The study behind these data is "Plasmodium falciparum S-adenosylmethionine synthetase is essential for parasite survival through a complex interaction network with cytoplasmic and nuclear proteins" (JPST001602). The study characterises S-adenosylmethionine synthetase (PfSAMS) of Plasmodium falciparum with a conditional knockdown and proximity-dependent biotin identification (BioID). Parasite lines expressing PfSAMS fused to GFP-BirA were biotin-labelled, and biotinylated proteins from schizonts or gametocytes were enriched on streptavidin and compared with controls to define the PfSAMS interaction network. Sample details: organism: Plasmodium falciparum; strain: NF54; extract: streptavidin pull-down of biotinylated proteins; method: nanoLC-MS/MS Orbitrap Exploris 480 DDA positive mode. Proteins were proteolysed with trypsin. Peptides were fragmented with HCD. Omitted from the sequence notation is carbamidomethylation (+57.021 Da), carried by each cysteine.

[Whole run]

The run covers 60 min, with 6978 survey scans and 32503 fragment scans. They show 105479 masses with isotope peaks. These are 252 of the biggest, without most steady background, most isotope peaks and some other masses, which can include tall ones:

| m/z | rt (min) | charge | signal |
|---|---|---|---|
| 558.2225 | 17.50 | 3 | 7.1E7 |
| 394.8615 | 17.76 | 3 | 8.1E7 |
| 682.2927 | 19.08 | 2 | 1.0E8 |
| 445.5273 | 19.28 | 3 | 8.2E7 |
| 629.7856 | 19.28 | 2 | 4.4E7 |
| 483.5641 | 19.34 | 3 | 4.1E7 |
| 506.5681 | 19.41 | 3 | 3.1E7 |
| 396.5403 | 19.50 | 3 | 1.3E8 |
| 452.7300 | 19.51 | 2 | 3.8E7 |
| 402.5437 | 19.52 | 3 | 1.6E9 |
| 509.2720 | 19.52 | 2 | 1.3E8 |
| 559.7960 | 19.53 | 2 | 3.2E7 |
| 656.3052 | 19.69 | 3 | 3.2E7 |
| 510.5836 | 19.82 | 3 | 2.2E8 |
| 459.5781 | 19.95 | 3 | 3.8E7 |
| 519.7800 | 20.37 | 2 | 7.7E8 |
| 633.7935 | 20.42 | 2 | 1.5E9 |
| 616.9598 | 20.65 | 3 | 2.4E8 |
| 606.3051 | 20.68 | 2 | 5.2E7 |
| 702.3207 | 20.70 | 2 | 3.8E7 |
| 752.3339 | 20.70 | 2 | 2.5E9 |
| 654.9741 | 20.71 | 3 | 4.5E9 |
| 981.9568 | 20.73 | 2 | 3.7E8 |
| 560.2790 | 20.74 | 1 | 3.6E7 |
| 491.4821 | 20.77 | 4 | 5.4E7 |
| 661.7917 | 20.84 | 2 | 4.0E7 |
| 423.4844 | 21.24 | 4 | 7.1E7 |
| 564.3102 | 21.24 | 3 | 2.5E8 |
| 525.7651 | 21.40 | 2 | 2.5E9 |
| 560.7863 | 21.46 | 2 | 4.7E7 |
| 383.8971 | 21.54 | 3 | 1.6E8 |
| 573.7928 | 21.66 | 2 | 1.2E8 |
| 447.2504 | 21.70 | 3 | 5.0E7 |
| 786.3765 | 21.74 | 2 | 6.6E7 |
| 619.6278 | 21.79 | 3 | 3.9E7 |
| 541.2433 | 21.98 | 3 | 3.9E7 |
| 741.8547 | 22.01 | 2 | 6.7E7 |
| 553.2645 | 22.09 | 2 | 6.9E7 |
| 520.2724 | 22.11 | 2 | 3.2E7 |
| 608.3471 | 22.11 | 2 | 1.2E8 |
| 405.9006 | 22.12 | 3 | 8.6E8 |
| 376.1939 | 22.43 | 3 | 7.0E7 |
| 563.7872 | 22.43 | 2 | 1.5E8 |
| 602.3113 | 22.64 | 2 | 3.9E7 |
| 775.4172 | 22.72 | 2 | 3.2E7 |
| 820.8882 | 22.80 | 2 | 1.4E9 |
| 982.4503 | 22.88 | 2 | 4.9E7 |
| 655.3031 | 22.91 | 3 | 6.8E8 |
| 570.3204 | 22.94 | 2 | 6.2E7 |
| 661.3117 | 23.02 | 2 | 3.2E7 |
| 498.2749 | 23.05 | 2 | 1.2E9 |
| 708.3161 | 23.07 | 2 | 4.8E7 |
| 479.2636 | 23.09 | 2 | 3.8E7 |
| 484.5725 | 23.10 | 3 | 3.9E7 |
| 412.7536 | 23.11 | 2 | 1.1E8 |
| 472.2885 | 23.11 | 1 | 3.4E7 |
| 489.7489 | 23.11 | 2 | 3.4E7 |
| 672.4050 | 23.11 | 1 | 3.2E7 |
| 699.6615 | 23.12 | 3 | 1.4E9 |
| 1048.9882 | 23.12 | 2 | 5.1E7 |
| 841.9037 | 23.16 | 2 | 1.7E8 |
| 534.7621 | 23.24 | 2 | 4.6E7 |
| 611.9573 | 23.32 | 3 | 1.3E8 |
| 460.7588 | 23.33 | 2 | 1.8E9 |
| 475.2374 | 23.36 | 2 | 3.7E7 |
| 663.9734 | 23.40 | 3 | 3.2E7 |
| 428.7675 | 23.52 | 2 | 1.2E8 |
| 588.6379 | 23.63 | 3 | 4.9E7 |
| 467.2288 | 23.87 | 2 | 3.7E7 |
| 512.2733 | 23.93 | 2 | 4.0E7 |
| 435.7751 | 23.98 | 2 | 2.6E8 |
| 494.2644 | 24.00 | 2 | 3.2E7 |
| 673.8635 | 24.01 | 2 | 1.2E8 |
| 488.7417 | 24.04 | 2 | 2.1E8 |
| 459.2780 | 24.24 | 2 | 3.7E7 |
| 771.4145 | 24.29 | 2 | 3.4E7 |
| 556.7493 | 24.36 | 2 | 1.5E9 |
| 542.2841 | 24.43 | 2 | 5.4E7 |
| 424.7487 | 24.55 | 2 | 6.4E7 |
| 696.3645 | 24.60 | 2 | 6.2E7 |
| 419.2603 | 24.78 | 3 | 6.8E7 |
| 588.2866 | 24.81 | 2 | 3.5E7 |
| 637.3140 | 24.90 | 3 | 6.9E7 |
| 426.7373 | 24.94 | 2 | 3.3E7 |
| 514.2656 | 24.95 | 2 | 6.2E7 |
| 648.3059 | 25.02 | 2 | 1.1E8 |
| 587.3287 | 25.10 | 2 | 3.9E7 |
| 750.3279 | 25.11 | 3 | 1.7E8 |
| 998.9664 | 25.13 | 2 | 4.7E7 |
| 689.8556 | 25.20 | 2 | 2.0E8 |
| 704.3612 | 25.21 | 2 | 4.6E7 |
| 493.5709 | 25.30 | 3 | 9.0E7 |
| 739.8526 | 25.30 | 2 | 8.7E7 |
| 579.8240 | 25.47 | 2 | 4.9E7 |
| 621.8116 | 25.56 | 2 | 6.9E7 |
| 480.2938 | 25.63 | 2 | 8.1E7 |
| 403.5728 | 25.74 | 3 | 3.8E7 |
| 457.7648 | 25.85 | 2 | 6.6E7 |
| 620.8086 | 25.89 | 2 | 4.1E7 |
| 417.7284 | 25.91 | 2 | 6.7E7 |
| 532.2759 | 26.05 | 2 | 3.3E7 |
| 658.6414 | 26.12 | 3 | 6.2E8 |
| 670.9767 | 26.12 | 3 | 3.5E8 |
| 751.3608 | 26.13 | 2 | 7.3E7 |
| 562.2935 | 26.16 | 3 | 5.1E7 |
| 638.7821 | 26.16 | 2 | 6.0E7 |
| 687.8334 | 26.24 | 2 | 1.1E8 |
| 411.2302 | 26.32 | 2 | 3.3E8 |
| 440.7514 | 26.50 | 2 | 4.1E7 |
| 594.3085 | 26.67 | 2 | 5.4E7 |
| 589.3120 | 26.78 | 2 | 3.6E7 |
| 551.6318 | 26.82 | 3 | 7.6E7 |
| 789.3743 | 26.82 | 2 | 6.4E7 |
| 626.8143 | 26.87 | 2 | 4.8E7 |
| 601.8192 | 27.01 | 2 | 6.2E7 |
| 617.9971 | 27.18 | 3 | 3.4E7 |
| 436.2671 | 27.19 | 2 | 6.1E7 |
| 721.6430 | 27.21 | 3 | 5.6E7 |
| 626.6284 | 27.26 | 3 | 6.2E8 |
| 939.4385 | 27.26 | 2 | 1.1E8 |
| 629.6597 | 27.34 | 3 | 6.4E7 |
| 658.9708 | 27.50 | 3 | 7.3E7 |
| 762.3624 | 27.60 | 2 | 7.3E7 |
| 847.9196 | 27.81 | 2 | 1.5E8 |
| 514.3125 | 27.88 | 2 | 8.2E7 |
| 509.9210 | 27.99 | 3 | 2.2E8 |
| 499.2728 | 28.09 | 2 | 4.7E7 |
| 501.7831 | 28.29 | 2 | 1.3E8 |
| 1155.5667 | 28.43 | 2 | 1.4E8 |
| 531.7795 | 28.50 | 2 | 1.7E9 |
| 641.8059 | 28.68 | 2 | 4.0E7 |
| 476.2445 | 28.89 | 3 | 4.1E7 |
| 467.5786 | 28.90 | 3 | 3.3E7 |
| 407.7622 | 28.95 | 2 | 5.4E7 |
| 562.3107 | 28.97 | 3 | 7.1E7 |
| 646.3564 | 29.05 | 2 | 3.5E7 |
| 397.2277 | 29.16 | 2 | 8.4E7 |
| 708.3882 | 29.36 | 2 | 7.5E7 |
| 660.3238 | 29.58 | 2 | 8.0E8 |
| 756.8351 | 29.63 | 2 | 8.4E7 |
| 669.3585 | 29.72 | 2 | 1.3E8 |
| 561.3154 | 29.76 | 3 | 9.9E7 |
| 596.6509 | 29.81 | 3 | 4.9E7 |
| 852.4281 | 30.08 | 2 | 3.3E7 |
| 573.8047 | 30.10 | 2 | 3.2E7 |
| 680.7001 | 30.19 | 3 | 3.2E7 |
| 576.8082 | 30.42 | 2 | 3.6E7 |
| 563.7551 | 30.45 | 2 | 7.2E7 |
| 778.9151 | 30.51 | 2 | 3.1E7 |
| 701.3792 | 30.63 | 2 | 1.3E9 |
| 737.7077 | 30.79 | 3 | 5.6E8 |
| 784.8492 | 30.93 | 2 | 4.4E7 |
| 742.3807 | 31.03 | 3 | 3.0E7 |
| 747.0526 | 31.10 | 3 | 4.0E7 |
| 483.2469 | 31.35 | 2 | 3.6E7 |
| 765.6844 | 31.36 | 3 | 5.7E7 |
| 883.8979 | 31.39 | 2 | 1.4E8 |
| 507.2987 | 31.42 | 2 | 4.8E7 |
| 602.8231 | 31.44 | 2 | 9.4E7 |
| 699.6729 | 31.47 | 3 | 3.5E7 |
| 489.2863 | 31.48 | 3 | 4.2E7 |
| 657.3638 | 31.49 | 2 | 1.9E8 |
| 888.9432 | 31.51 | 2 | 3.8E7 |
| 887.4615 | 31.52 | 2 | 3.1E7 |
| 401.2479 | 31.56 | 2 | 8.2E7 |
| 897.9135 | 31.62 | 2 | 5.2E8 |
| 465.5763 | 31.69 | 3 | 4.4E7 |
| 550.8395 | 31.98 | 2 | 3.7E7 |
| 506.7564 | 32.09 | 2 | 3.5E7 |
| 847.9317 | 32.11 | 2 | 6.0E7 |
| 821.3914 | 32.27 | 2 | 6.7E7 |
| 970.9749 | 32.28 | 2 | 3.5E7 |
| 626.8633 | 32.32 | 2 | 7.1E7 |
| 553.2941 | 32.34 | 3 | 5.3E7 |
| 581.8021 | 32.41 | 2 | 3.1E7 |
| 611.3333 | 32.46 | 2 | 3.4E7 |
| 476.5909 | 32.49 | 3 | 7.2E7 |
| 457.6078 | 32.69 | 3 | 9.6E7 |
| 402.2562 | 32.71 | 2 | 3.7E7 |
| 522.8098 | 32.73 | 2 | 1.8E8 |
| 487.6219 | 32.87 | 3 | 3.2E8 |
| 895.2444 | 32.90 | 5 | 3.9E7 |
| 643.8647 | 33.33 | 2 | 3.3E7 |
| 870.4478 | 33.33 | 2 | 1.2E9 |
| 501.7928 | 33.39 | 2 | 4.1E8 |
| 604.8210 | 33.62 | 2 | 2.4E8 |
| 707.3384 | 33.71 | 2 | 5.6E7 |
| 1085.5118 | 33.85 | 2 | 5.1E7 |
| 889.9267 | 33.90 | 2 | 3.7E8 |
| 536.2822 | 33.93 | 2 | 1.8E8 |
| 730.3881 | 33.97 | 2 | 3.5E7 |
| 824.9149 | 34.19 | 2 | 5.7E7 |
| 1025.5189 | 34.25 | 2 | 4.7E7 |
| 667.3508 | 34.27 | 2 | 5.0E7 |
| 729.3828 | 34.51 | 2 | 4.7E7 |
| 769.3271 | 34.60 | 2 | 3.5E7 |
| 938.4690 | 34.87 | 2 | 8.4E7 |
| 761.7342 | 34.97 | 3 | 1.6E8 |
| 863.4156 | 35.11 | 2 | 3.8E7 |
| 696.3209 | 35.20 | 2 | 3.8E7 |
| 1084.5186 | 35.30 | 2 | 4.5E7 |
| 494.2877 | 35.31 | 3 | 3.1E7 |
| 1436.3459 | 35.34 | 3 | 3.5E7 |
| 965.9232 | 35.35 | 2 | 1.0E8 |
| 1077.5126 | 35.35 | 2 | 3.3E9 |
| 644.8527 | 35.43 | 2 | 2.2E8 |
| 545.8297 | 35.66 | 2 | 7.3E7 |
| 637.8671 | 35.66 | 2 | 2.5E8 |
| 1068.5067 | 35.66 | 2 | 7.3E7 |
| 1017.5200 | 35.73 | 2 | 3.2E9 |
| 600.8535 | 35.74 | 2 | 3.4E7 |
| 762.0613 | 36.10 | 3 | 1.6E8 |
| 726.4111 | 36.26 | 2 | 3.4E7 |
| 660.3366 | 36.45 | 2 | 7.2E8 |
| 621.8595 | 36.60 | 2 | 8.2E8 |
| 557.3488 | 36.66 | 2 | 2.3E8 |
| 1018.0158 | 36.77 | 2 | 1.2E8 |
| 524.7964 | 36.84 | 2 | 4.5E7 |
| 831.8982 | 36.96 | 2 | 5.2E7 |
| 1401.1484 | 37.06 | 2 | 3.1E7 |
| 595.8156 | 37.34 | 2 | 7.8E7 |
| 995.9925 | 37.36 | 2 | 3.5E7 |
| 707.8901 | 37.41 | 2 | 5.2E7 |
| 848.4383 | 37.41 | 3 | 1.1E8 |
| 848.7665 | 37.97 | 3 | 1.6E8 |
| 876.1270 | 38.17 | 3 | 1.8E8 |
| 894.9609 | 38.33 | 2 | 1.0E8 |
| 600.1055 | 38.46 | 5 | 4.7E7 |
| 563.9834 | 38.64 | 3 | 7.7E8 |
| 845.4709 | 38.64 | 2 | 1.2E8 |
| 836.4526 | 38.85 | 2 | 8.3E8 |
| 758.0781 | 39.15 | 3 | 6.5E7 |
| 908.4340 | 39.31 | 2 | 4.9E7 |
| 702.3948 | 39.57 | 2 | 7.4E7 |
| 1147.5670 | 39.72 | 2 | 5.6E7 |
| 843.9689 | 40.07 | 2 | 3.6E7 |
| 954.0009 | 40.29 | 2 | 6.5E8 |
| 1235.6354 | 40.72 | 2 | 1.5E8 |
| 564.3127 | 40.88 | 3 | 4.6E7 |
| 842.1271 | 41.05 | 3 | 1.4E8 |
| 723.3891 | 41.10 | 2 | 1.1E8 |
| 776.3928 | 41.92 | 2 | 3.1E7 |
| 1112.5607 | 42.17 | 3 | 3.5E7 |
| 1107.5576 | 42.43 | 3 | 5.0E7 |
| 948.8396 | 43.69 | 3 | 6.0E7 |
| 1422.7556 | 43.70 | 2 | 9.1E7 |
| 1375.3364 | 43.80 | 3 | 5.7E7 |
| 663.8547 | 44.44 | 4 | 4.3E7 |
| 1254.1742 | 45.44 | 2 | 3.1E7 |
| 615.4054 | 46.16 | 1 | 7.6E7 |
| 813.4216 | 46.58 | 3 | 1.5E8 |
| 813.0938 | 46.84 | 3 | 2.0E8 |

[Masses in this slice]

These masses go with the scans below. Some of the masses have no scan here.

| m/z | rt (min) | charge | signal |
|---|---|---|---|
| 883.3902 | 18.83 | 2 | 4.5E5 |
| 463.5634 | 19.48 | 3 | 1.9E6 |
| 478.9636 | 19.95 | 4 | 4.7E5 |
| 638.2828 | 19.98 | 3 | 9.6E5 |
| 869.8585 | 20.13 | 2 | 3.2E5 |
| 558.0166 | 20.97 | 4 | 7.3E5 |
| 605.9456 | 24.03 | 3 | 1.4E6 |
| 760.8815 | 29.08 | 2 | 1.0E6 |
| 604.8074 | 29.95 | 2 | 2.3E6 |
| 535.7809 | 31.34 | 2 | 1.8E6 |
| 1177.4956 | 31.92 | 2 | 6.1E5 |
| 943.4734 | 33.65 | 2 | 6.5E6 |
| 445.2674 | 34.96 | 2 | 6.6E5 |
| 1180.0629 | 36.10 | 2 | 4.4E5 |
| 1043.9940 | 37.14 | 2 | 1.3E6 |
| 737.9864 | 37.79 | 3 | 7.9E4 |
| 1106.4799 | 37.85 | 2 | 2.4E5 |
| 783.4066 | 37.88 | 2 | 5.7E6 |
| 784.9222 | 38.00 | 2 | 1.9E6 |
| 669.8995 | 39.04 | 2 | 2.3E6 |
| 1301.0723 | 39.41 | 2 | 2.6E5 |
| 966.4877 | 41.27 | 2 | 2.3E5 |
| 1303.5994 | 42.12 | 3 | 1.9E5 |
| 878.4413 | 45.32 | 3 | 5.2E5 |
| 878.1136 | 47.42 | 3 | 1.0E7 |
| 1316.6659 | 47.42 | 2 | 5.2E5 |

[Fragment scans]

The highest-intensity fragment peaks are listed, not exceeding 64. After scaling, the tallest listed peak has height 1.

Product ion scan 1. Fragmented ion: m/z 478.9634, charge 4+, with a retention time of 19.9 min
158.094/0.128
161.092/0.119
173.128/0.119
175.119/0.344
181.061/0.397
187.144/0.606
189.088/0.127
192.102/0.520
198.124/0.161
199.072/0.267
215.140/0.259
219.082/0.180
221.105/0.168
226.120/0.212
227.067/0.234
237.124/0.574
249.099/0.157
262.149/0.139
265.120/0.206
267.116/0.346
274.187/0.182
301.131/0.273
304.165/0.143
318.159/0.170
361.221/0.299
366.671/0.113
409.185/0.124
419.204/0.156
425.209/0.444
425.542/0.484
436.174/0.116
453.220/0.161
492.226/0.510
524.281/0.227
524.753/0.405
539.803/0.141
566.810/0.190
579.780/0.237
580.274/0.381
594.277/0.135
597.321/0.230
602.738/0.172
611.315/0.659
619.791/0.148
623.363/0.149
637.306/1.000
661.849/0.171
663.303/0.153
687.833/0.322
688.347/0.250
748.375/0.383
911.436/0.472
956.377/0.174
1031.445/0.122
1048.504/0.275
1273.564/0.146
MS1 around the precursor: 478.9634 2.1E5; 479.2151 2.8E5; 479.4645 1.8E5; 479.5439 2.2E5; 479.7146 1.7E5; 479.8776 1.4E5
Fragment matches:
y1+ +R	175.12
y2+ +S	262.15
y3+ +V	361.22
y4+ +Y	524.28
y5+ +S	611.32
y6+ +H	748.38
y7+ +Y	911.44
y8+ +H	1048.50
y8++	524.75
y10++ +PQ	637.31
y10+++	425.21
y11++ +T	687.83
y1-NH3+	158.09
y9-H2O++	579.78
y9-NH3++	580.27
b2-H2O+	227.07
int(PQ-CO)	198.12
int(PQ)	226.12
int(YT-CO)	237.12
int(YT)	265.12
int(HY)	301.13
int(PQHYH)	663.30
y10+++ 13C	425.54
Sequence: EDMYTPQHYHSYVSR, probability 0.99

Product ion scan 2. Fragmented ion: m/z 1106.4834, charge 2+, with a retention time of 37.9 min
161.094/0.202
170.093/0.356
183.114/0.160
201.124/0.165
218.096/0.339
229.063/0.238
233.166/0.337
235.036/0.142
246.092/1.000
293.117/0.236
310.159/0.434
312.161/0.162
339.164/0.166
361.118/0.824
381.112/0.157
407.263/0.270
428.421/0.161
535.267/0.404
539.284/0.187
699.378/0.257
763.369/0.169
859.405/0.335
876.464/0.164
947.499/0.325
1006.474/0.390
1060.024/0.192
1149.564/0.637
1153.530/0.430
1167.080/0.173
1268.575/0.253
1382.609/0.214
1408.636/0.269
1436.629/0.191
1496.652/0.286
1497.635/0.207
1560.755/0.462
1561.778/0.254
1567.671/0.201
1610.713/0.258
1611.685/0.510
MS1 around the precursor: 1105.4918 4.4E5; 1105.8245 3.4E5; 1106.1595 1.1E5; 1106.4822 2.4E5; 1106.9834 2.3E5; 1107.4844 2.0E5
Fragment matches:
y3+ +FIK	407.26
y5+ +YE	699.38
y6+ +C	859.41
y7+ +F	1006.47
y8+ +F	1153.53
y9+ +D	1268.58
y10+ +N	1382.61
y11+ +N	1496.65
y12+ +N	1610.71
b2+ +NM	246.09
b3+ +D	361.12
b2-NH3+	229.06
a2+	218.10
Sequence: NMDIQNNNDFFCYEFIK, probability 0.99

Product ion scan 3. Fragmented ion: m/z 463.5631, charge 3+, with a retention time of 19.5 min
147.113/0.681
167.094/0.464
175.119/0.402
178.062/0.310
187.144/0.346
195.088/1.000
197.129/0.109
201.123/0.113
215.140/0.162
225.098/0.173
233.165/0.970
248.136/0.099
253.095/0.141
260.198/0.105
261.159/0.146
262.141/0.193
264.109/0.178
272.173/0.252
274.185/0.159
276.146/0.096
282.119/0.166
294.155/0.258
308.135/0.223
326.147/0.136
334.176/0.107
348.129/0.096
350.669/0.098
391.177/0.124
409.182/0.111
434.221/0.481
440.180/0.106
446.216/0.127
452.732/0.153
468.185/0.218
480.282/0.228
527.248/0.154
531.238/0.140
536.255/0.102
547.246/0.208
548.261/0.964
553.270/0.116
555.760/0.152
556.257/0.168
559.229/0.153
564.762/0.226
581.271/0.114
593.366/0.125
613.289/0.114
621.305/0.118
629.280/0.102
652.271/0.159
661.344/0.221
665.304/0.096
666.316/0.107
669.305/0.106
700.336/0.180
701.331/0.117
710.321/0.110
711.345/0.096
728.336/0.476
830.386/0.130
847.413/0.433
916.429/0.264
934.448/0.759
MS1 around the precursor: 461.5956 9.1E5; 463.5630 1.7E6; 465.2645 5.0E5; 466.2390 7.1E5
Fragment matches:
y1+ +R	175.12
y2+ +V	274.19
y3+ +C	434.22
y4+ +N	548.26
y5+ +I	661.34
y7+ +GE	847.41
y8+ +S	934.45
y9++ +H	536.26
y10++ +G	564.76
y11++ +I	621.31
b2+ +FI	261.16
b7+	728.34
y4-NH3+	531.24
y7-NH3+	830.39
y8-H2O+	916.43
y9-H2O++	527.25
y10-H2O++	555.76
y10-NH3++	556.26
b7-H2O+	710.32
a2+	233.17
a7+	700.34
int(GH-CO)	167.09
int(GH)	195.09
int(HS)	225.10
int(GHS-H2O)	264.11
int(GHS)	282.12
Sequence: FIGHSGEINCVR, probability 0.99

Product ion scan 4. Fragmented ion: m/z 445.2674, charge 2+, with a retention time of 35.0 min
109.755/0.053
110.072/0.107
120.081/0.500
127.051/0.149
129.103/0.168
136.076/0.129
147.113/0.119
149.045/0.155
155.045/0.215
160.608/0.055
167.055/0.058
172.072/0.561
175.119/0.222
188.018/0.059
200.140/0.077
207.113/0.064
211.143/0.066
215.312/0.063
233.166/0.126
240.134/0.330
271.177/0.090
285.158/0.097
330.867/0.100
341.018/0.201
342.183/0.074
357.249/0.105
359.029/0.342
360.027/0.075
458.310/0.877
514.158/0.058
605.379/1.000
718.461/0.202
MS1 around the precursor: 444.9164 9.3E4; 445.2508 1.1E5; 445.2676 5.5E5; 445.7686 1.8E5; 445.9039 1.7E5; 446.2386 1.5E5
Fragment matches:
y1+ +R	175.12
y4+ +GIL	458.31
y5+ +F	605.38
y6+ +I	718.46
b2+ +GN	172.07
b3+ +I	285.16
y2-NH3+	271.18
b2-NH3+	155.05
immonium F	120.08
Sequence: GNIFGILR, probability 0.95

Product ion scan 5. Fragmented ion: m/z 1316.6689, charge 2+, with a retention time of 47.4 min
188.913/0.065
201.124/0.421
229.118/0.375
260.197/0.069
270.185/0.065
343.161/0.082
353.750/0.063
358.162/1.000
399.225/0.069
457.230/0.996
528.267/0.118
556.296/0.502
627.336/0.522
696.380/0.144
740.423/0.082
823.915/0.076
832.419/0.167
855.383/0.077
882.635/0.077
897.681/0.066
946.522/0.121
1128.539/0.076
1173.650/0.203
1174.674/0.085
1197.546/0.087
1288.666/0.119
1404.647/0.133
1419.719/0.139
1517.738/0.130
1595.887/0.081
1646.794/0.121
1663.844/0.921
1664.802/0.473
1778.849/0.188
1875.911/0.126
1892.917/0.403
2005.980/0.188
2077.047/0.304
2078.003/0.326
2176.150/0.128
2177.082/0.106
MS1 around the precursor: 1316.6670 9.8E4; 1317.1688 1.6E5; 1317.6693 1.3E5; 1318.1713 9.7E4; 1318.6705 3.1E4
Fragment matches:
y2+ +LK	260.20
y5+ +CYL	696.38
y7+ +HL	946.52
y9+ +LN	1173.65
y10+ +D	1288.67
y11+ +M	1419.72
y13+ +PF	1663.84
y13++	832.42
y14+ +D	1778.85
y15+ +N	1892.92
y16+ +I	2005.98
y17+ +A	2077.05
b2+ +DI	229.12
b3+ +E	358.16
b4+ +V	457.23
b5+ +V	556.30
b6+ +A	627.34
b7+ +I	740.42
y13-NH3+	1646.79
y13-NH3++	823.92
y15-NH3+	1875.91
a2+	201.12
int(IND)	343.16
int(EVVA)	399.23
Sequence: DIEVVAINDPFMDLNHLCYLLK, probability 0.99

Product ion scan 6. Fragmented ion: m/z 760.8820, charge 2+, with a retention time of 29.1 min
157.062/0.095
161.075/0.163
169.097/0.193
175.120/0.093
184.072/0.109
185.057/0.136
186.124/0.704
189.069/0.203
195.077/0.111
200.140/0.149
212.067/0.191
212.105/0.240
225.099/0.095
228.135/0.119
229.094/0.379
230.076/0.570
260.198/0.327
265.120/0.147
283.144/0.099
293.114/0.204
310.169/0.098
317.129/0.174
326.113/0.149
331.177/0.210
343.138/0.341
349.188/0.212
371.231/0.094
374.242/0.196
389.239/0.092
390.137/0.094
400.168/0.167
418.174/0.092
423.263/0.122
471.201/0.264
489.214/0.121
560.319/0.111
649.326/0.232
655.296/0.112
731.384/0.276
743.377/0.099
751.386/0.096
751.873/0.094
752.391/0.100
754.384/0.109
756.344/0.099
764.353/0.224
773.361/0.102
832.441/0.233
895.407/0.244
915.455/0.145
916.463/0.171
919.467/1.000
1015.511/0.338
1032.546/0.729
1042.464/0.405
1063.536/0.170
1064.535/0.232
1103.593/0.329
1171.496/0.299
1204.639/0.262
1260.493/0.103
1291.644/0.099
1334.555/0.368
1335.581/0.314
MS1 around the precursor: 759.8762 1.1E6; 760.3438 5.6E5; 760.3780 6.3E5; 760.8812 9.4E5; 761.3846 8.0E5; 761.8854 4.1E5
Fragment matches:
y2+ +IK	260.20
y3+ +N	374.24
y4+ +W	560.32
y6+ +GN	731.38
y7+ +T	832.44
y8+ +S	919.47
y9+ +I	1032.55
y10+ +A	1103.59
y11+ +T	1204.64
b2+ +GM	189.07
b3+ +Q	317.13
b4+ +T	418.17
b5+ +A	489.21
y9-NH3+	1015.51
b4-H2O+	400.17
b5-H2O+	471.20
b8-NH3+	773.36
a2+	161.08
precursor-H2O++	751.87
Sequence: GMQTAISTGNWNIK, probability 0.99
Probably mixed in: GKYEFMDMEEIK, charge 2, m/z 760.35; its peaks: b2+ 186.12, b3+ 349.19, y3+ 389.24, y5+ 649.33, b6+ 756.34, y6+ 764.35, y8+ 1042.46, b10+ 1260.49

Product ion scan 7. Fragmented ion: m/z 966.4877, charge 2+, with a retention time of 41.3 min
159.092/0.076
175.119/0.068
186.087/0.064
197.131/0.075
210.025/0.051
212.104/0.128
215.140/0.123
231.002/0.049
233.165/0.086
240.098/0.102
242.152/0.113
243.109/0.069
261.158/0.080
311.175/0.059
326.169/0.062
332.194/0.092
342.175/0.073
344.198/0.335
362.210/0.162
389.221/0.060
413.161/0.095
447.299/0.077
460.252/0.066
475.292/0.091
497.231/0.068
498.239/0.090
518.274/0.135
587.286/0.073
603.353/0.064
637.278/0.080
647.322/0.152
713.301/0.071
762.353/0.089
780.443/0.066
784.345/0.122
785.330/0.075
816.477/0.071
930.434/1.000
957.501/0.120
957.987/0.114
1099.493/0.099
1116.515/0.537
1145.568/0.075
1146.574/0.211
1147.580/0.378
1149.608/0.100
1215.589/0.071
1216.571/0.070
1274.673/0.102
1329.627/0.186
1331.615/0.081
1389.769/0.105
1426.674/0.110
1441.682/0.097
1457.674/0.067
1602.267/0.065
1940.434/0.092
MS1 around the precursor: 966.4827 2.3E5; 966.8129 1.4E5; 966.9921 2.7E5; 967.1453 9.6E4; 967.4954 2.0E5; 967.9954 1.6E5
Fragment matches:
y3+ +NAK	332.19
y4+ +W	518.27
y5+ +E	647.32
y6+ +D	762.35
y8+ +PA	930.43
y9+ +W	1116.52
y10+ +V	1215.59
y11+ +N	1329.63
y12+ +Q	1457.67
b2+ +LT	215.14
b3+ +F	362.21
b4+ +L	475.29
b5+ +Q	603.35
y9-NH3+	1099.49
b2-H2O+	197.13
b3-H2O+	344.20
a4+	447.30
precursor-NH3++	957.99
int(NA)	186.09
int(FL-CO)	233.17
int(LQ)	242.15
int(QN)	243.11
int(FL)	261.16
int(FLQ)	389.22
immonium W	159.09
Sequence: LTFLQNVWPADEWNAK, probability 0.99

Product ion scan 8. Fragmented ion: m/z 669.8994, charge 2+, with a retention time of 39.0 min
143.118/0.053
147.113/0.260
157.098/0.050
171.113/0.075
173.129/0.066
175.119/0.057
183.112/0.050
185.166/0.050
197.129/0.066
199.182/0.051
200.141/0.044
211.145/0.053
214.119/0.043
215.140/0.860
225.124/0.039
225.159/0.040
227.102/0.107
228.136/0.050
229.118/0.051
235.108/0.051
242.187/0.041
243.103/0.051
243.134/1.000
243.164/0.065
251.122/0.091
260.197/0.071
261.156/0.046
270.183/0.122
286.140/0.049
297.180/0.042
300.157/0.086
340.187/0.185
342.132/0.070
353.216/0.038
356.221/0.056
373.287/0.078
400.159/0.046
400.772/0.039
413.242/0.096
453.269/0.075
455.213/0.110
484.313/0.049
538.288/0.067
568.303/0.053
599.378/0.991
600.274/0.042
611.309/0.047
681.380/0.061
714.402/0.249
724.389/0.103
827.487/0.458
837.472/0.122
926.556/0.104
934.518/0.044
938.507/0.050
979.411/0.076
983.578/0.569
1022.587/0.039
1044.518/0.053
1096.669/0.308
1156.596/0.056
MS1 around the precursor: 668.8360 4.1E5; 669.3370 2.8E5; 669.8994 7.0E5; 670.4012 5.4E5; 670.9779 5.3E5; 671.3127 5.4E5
Fragment matches:
y1+ +K	147.11
y2+ +I	260.20
y3+ +I	373.29
y5+ +PE	599.38
y6+ +D	714.40
y7+ +L	827.49
y8+ +V	926.56
y9+ +G	983.58
y10+ +L	1096.67
b2+ +LE	243.13
b3+ +L	356.22
b4+ +G	413.24
b8+	837.47
y2-H2O+	242.19
y4-H2O+	484.31
b2-H2O+	225.12
a2+	215.14
int(LG-CO)	143.12
int(GV)	157.10
int(LG)	171.11
int(PE)	227.10
int(LD)	229.12
int(LGV)	270.18
int(ELG)	300.16
int(PEI)	340.19
int(DPE)	342.13
int(PEII)	453.27
int(LDPE)	455.21
Sequence: LELGVLDPEIIK, probability 0.99

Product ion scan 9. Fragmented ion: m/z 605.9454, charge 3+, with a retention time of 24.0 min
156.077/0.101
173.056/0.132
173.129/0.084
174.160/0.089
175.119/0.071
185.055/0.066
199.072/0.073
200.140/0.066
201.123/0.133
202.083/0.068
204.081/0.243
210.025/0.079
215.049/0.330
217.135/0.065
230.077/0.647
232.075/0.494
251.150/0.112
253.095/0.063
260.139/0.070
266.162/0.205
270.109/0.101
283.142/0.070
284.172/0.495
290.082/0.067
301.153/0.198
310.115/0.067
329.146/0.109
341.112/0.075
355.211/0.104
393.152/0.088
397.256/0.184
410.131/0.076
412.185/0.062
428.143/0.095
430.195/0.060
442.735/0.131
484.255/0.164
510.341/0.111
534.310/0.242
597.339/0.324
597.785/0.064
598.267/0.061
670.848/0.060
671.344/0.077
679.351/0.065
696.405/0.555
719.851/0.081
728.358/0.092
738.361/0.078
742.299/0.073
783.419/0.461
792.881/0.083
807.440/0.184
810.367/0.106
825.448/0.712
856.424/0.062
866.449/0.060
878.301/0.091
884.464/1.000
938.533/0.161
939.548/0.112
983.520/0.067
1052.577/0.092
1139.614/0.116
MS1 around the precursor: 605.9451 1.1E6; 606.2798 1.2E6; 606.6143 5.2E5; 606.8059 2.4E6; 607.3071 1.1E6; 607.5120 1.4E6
Fragment matches:
y2+ +HK	284.17
y3+ +L	397.26
y4+ +I	510.34
y6+ +GE	696.41
y7+ +E	825.45
y8+ +I	938.53
y9+ +N	1052.58
y10+ +S	1139.61
y13++ +GGS	670.85
y14++ +N[+0.9840]	728.36
y15++ +E	792.88
b2+ +AC	232.08
b9+	878.30
y2-H2O+	266.16
y7-H2O+	807.44
y14-NH3++	719.85
a2+	204.08
int(GGS)	202.08
int(N[+0.9840]GG)	230.08
y13++ 13C	671.34
Sequence: ACEN[+0.9840]GGSSNIEGEILHK, probability 0.95

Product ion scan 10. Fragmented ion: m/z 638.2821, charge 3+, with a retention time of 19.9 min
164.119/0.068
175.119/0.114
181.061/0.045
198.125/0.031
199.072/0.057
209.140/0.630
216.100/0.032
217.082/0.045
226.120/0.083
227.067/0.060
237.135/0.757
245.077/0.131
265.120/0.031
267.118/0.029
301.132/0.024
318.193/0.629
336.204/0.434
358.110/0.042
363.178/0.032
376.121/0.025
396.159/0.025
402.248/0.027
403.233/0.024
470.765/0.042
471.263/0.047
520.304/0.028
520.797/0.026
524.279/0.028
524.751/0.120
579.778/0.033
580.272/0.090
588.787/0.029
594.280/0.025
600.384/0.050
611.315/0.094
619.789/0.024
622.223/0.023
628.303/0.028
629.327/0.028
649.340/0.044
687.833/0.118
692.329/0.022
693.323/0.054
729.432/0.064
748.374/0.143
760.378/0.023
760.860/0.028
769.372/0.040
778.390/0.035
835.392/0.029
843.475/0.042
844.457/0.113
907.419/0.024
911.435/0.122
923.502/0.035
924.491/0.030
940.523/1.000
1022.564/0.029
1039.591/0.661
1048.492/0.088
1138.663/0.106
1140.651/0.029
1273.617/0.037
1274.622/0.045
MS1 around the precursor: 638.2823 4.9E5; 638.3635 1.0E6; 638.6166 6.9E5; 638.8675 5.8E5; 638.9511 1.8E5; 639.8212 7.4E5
Same neutral mass as scan 1, at another charge and at about the same time. The peaks in common include scan 1's y1+, y4+, y5+, y6+, y7+, y8+, y8++ and y11++.
Fragment matches:
y1+ +R	175.12
y4+ +YVS	524.28
y5+ +S	611.32
y6+ +H	748.37
y7+ +Y	911.44
y8+ +H	1048.49
y8++	524.75
y9++ +Q	588.79
y10+ +P	1273.62
y11++ +T	687.83
y12++ +Y	769.37
b2+ +ED	245.08
b3+ +M	376.12
y5-NH3+	594.28
y9-H2O++	579.78
y9-NH3++	580.27
y10-H2O++	628.30
y12-NH3++	760.86
b2-H2O+	227.07
b3-H2O+	358.11
b5-H2O+	622.22
a2+	217.08
int(PQH)	363.18
int(MYT)	396.16
y10+ 13C	1274.62
Sequence: EDMYTPQHYHSYVSR, probability 0.99

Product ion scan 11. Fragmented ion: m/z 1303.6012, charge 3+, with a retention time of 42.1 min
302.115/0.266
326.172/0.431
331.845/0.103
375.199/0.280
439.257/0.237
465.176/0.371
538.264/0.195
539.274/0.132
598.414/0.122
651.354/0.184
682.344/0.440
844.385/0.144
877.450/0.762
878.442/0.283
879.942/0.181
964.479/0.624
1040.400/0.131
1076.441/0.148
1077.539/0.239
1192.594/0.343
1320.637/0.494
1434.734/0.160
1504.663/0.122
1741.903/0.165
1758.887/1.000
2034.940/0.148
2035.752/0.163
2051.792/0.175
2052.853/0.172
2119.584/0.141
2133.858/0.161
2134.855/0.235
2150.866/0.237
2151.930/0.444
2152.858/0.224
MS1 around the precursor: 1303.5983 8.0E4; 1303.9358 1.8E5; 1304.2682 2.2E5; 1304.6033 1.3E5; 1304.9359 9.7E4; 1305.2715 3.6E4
Fragment matches:
y3+ +NNK	375.20
y4+ +Y	538.26
y5+ +L	651.35
y5++	326.17
y7+ +PE	877.45
y8+ +S	964.48
y9+ +I	1077.54
y9++	539.27
y10+ +D	1192.59
y11+ +Q	1320.64
y15+	1758.89
y15++	879.94
b2+ +WD	302.12
b3+ +Y	465.18
b17+	2051.79
b18+ +V	2150.87
b18-NH3+	2133.86
int(PDLI)	439.26
int(PDLIQD)	682.34
b18-NH3+ 13C	2134.86
Sequence: WDYLAMDESHFQNDNANVPDLIQDISPELYNNK, probability 0.90

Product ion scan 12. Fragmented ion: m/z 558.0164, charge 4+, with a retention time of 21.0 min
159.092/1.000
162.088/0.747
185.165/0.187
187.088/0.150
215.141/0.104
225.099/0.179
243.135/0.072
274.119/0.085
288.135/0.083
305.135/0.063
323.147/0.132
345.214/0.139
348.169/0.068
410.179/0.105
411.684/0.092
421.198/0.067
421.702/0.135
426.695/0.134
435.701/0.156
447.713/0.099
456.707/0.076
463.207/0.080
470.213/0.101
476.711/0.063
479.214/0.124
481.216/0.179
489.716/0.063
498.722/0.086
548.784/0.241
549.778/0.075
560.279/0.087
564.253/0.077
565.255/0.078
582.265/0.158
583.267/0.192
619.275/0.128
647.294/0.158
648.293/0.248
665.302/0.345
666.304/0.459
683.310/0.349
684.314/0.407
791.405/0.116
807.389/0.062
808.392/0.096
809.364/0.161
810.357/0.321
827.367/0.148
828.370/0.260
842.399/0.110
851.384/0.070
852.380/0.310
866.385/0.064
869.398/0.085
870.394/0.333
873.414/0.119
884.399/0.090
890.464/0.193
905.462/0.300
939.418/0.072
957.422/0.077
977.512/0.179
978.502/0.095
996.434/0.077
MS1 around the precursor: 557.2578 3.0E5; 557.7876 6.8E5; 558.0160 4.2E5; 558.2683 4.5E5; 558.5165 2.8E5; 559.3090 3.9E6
Fragment matches:
y3+ +PTK	345.21
b7+	851.38
b10++ +DRD	619.28
b14-NH3++	870.39
Sequence: LNEHELDDRDIYNEQPTK, probability 0.35

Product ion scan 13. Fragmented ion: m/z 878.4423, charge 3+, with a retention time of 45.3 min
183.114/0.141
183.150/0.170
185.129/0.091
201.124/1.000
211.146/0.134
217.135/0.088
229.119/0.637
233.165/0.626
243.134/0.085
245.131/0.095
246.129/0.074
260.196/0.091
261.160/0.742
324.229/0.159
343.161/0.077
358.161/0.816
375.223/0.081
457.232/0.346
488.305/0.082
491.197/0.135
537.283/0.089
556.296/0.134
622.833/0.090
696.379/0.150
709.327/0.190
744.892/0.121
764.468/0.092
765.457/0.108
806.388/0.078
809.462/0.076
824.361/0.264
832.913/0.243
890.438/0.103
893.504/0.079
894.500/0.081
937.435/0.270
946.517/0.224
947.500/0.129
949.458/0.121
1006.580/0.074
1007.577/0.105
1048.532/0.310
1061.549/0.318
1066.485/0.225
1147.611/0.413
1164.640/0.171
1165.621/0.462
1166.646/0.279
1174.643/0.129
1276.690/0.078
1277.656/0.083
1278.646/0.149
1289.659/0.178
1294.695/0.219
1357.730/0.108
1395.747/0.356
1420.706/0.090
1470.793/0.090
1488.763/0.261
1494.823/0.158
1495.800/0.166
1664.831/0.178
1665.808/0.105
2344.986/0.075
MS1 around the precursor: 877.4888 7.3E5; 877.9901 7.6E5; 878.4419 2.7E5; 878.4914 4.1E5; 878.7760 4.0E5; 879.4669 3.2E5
Relative to scan 5, the neutral mass is about 0.98 Da heavier. The peaks in common include scan 5's b2+, b3+, b4+, b5+, y2+, y5+ and y7+. Moved by the same mass, divided by the ion's charge: that scan's y9+ to 1174.64, y10+ to 1289.66, y11+ to 1420.71, y13+ to 1664.83, y13++ to 832.91.
Fragment matches:
y2+ +LK	260.20
y5+ +CYL	696.38
y6+ +L	809.46
y7+ +H	946.52
y8+ +N[+0.9840]	1061.55
y9+ +L	1174.64
y10+ +D	1289.66
y11+ +M	1420.71
y13+ +PF	1664.83
y13++	832.91
y14++ +D	890.44
b2+ +DI	229.12
b3+ +E	358.16
b4+ +V	457.23
b5+ +V	556.30
b10-H2O+	1048.53
a2+	201.12
int(IND)	343.16
int(DPFM)	491.20
Sequence: DIEVVAINDPFMDLN[+0.9840]HLCYLLK, probability 0.98

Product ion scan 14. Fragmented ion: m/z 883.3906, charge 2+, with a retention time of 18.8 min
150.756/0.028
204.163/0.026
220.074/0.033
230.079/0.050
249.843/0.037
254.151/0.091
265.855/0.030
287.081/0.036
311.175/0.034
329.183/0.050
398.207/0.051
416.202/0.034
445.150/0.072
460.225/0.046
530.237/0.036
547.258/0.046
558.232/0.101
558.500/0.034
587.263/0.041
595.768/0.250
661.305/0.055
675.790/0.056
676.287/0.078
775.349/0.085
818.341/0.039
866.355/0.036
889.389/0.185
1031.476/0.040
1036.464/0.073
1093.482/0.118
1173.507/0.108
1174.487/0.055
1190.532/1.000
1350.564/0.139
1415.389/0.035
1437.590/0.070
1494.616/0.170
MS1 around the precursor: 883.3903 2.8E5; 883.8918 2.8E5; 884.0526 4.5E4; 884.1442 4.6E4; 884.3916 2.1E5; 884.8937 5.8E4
Fragment matches:
y4+	460.23
y5+ +S	547.26
y6+ +N	661.31
y7+ +N	775.35
y8+ +N	889.39
y9+ +F	1036.46
y10+ +G	1093.48
y11+ +P	1190.53
y11++	595.77
y12+ +C	1350.56
y12++	675.79
y13+ +S	1437.59
y14+ +G	1494.62
b4+	329.18
y5-NH3+	530.24
y11-NH3+	1173.51
y11-NH3++	587.26
b3-H2O+	254.15
b4-H2O+	311.18
b5-H2O+	398.21
b6-H2O+	558.23
y12++ 13C	676.29
Sequence: GTIGSCPGFNNNSGNNR, probability 0.99

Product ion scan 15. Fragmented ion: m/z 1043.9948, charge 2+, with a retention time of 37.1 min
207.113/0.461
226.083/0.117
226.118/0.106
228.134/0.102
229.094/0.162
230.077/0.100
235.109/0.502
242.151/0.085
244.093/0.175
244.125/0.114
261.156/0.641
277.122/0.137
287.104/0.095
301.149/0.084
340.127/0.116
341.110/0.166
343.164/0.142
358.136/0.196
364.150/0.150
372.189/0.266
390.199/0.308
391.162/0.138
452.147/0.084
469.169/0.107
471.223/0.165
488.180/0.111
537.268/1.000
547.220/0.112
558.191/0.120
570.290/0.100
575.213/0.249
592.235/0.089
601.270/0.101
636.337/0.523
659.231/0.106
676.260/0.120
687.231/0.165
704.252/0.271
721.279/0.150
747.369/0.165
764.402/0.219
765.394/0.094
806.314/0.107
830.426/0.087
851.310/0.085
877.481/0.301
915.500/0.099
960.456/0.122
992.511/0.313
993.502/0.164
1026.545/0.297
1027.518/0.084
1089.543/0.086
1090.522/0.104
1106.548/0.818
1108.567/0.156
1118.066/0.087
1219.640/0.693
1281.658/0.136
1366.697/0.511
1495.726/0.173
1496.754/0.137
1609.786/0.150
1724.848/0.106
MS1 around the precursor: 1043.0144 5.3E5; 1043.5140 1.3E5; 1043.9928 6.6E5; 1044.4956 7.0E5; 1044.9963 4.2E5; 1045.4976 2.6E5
Fragment matches:
y2+ +NK	261.16
y3+ +E	390.20
y4+ +F	537.27
y5+ +V	636.34
y6+ +Q	764.40
y7+ +L	877.48
y8+ +D	992.51
y9+ +N	1106.55
y10+ +I	1219.64
y11+ +F	1366.70
y12+ +E	1495.73
y13+ +N	1609.79
b2+ +YA	235.11
b3+ +E	364.15
b5+ +NN	592.24
b6+ +E	721.28
y2-NH3+	244.13
y3-H2O+	372.19
y6-NH3+	747.37
b5-NH3+	575.21
b6-NH3+	704.25
b7-NH3+	851.31
a2+	207.11
int(EN-H2O)	226.08
int(IN)	228.13
int(NN)	229.09
int(ND)	230.08
int(LQ)	242.15
int(EN)	244.09
int(ENN-H2O)	340.13
int(IND)	343.16
int(ENN)	358.14
int(NEF)	391.16
int(NDLQ)	471.22
Sequence: YAENNEFINDLQVFENK, probability 0.99

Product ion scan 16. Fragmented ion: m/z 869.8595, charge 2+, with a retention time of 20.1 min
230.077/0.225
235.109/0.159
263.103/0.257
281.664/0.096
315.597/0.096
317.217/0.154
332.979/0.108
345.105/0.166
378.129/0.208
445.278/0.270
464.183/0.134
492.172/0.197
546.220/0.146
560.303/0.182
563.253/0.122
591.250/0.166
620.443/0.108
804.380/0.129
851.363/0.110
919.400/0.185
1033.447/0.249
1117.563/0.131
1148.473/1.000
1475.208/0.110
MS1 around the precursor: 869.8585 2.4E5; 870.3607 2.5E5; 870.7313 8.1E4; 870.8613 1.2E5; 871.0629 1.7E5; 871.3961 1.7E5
Fragment matches:
y3+ +GLK	317.22
y4+ +Q	445.28
y5+ +D	560.30
y7+ +DE	804.38
y8+ +D	919.40
y9+ +N	1033.45
y10+ +D	1148.47
b2+ +FD	263.10
b3+ +D	378.13
b4+ +N	492.17
b5+ +V	591.25
a2+	235.11
int(DN)	230.08
int(DDN)	345.11
Sequence: FDDNVDNDDEDQGLK, probability 0.99

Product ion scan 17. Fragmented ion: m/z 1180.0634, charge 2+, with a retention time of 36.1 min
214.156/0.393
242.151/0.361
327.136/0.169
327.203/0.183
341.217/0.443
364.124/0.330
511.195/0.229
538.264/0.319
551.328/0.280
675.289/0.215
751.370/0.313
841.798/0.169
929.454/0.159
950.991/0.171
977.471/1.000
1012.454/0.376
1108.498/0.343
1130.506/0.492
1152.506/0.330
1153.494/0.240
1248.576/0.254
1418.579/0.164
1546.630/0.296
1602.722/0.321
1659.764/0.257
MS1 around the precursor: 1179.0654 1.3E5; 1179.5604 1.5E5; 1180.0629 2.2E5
Fragment matches:
y4+	538.26
y7+ +DYI	929.45
y12+	1546.63
y13+ +I	1659.76
b2+ +QI	242.15
b3+ +V	341.22
b5-NH3+	551.33
a2+	214.16
int(VIN)	327.20
Sequence: QIVINMIEENNMDYINYNK via the M+1 peak, probability 0.90

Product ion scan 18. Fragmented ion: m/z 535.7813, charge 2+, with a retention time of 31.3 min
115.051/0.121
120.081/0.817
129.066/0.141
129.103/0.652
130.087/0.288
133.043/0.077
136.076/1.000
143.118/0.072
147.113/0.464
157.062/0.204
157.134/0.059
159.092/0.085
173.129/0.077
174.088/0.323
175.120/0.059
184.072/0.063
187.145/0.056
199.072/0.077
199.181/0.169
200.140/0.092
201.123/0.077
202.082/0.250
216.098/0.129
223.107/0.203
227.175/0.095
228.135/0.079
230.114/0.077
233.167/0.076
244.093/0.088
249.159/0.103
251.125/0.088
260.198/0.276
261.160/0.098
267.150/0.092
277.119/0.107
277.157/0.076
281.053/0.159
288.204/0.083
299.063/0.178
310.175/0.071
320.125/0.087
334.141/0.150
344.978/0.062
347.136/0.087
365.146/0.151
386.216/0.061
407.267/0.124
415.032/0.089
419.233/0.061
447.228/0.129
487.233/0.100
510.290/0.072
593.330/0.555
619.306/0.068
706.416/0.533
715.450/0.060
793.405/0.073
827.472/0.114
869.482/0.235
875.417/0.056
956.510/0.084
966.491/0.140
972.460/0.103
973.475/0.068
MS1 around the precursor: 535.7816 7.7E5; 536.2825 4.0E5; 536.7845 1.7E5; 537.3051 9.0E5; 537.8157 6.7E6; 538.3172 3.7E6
Fragment matches:
y1+ +K	147.11
y2+ +I	260.20
y3+ +F	407.27
y5+ +GE	593.33
y6+ +L	706.42
y7+ +Y	869.48
y8+ +S	956.51
b2+ +NS	202.08
b3+ +Y	365.15
y1-H2O+	129.10
y1-NH3+	130.09
b2-H2O+	184.07
b3-H2O+	347.14
a2+	174.09
int(FI-CO)	233.17
int(YL-CO)	249.16
int(FI)	261.16
int(EF)	277.12
int(YL)	277.16
int(GEF)	334.14
int(LGEF)	447.23
immonium F	120.08
immonium Y	136.08
Sequence: NSYLGEFIK, probability 0.99

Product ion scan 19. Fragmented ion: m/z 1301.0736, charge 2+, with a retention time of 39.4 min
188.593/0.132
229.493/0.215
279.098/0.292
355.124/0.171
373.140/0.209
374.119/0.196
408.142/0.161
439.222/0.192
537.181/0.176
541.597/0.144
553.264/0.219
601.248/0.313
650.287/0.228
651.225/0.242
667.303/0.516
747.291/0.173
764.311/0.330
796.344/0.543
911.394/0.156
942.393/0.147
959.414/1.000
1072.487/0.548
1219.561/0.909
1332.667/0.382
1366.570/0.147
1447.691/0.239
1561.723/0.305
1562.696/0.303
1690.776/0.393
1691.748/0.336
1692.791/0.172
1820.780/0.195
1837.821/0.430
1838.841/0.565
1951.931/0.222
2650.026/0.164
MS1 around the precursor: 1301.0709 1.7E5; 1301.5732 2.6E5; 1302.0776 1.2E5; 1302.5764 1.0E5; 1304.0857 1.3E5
Fragment matches:
y3+ +YEK	439.22
y4+ +N	553.26
y5+ +N	667.30
y6+ +E	796.34
y7+ +Y	959.41
y8+ +L	1072.49
y9+ +F	1219.56
y10+ +I	1332.67
y11+ +D	1447.69
y12+ +N	1561.72
y13+ +E	1690.78
y14+ +F	1837.82
b2+ +YD	279.10
b3+ +E	408.14
b4+ +E	537.18
b5+ +N	651.23
b6+ +L	764.31
b7+ +F	911.39
y5-NH3+	650.29
y7-NH3+	942.39
y14-NH3+	1820.78
b6-NH3+	747.29
int(DEE)	374.12
Sequence: YDEENLFENDIFLYENNYEK, probability 0.99

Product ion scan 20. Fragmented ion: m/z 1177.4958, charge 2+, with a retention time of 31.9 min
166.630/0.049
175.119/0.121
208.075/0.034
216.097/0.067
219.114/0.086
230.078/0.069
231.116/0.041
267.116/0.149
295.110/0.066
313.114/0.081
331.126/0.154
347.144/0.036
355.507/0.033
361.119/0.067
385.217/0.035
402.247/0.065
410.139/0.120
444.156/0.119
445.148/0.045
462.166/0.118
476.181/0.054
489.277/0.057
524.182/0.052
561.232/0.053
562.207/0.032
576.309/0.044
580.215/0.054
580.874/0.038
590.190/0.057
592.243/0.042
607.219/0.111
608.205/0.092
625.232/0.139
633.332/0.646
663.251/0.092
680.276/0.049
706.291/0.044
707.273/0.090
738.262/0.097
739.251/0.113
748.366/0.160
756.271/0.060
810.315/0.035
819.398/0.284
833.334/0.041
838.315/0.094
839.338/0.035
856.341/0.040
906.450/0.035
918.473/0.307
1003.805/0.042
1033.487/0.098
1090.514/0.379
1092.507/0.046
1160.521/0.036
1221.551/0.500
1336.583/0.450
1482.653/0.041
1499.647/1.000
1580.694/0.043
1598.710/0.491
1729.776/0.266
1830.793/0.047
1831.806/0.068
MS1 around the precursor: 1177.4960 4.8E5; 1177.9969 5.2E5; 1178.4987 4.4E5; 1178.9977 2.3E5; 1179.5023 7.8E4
Fragment matches:
y1+ +R	175.12
y4+ +GGI	402.25
y5+ +S	489.28
y6+ +S	576.31
y7+ +G	633.33
y8+ +D	748.37
y9+ +A	819.40
y10+ +V	918.47
y11+ +D	1033.49
y12+ +G	1090.51
y13+ +M	1221.55
y14+ +D	1336.58
y15+ +Y	1499.65
y16+ +V	1598.71
y17+ +M	1729.78
y18+ +T	1830.79
b2+ +YM	295.11
b3+ +D	410.14
b4+ +N	524.18
b5+ +T	625.23
b6+ +M	756.27
y4-NH3+	385.22
y16-H2O+	1580.69
b5-H2O+	607.22
b5-NH3+	608.21
b6-H2O+	738.26
b6-NH3+	739.25
b7-NH3+	838.32
a2+	267.12
int(NT)	216.10
int(DN)	230.08
int(MV)	231.12
int(DNT-H2O)	313.11
int(DNT)	331.13
int(MDN)	361.12
int(MDNT)	462.17
y18+ 13C	1831.81
Sequence: YMDNTMVYDMGDVADGSSGGIR, probability 0.99

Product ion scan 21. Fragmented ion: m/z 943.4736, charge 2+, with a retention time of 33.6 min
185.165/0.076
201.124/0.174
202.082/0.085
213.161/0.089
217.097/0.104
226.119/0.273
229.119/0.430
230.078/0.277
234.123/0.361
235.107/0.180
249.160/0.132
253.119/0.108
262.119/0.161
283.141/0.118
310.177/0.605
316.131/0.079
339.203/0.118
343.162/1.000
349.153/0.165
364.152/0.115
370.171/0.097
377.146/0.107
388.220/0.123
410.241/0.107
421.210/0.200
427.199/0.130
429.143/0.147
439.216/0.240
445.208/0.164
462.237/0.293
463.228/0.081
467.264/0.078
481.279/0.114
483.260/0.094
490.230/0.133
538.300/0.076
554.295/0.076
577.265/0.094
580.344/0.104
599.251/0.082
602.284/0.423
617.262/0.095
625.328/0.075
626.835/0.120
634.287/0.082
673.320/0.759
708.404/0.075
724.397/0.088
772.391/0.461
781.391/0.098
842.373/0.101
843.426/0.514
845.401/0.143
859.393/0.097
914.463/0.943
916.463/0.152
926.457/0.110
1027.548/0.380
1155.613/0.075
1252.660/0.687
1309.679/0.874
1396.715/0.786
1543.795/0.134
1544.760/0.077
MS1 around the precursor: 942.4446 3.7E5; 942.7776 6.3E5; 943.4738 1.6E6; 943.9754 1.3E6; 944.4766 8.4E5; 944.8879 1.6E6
Fragment matches:
y2+ +YK	310.18
y3+ +E	439.22
y4+ +Y	602.28
y5+ +A	673.32
y6+ +V	772.39
y7+ +A	843.43
y8+ +A	914.46
y9+ +I	1027.55
y10+ +Q	1155.61
y11+ +P	1252.66
y11++	626.84
y12+ +G	1309.68
y13+ +S	1396.72
y14+ +F	1543.80
b2+ +LD	229.12
b3+ +N	343.16
b4+ +F	490.23
b5+ +S	577.27
b6+ +G	634.29
b8+ +PQ	859.39
y3-H2O+	421.21
b6-NH3+	617.26
b8-NH3+	842.37
a2+	201.12
a4+	462.24
int(DN-CO)	202.08
int(FS-H2O)	217.10
int(PQ)	226.12
int(DN)	230.08
int(NF-CO)	234.12
int(FS)	235.11
int(NF)	262.12
int(GPQ)	283.14
int(PQI)	339.20
int(NFS)	349.15
int(AYE)	364.15
int(SGPQ)	370.17
int(DNF)	377.15
int(PQIA)	410.24
int(PQIAA)	481.28
int(PQIAAV)	580.34
Sequence: LDNFSGPQIAAVAYEYK, probability 0.99

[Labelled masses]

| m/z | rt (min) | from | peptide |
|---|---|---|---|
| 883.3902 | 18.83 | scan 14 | GTIGSCPGFNNNSGNNR |
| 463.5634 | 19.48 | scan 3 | FIGHSGEINCVR |
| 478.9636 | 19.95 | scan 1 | EDMYTPQHYHSYVSR |
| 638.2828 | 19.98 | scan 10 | EDMYTPQHYHSYVSR |
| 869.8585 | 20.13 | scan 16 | FDDNVDNDDEDQGLK |
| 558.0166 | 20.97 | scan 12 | LNEHELDDRDIYNEQPTK (only a guess) |
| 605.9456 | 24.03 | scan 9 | ACEN[+0.9840]GGSSNIEGEILHK |
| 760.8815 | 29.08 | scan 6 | GMQTAISTGNWNIK |
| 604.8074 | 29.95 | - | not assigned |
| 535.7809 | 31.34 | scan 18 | NSYLGEFIK |
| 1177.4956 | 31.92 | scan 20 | YMDNTMVYDMGDVADGSSGGIR |
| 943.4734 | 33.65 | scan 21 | LDNFSGPQIAAVAYEYK |
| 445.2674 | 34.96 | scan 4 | GNIFGILR |
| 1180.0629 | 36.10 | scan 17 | QIVINMIEENNMDYINYNK via the M+1 peak |
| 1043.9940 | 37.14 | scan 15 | YAENNEFINDLQVFENK |
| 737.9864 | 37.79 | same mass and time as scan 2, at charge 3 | NMDIQNNNDFFCYEFIK |
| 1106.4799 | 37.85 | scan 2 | NMDIQNNNDFFCYEFIK |
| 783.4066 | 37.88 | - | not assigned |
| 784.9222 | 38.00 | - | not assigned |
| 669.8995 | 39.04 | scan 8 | LELGVLDPEIIK |
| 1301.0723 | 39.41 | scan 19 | YDEENLFENDIFLYENNYEK |
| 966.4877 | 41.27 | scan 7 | LTFLQNVWPADEWNAK |
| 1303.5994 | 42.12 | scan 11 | WDYLAMDESHFQNDNANVPDLIQDISPELYNNK |
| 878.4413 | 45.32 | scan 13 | DIEVVAINDPFMDLN[+0.9840]HLCYLLK |
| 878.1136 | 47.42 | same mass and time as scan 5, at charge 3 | DIEVVAINDPFMDLNHLCYLLK |
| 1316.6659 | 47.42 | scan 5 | DIEVVAINDPFMDLNHLCYLLK |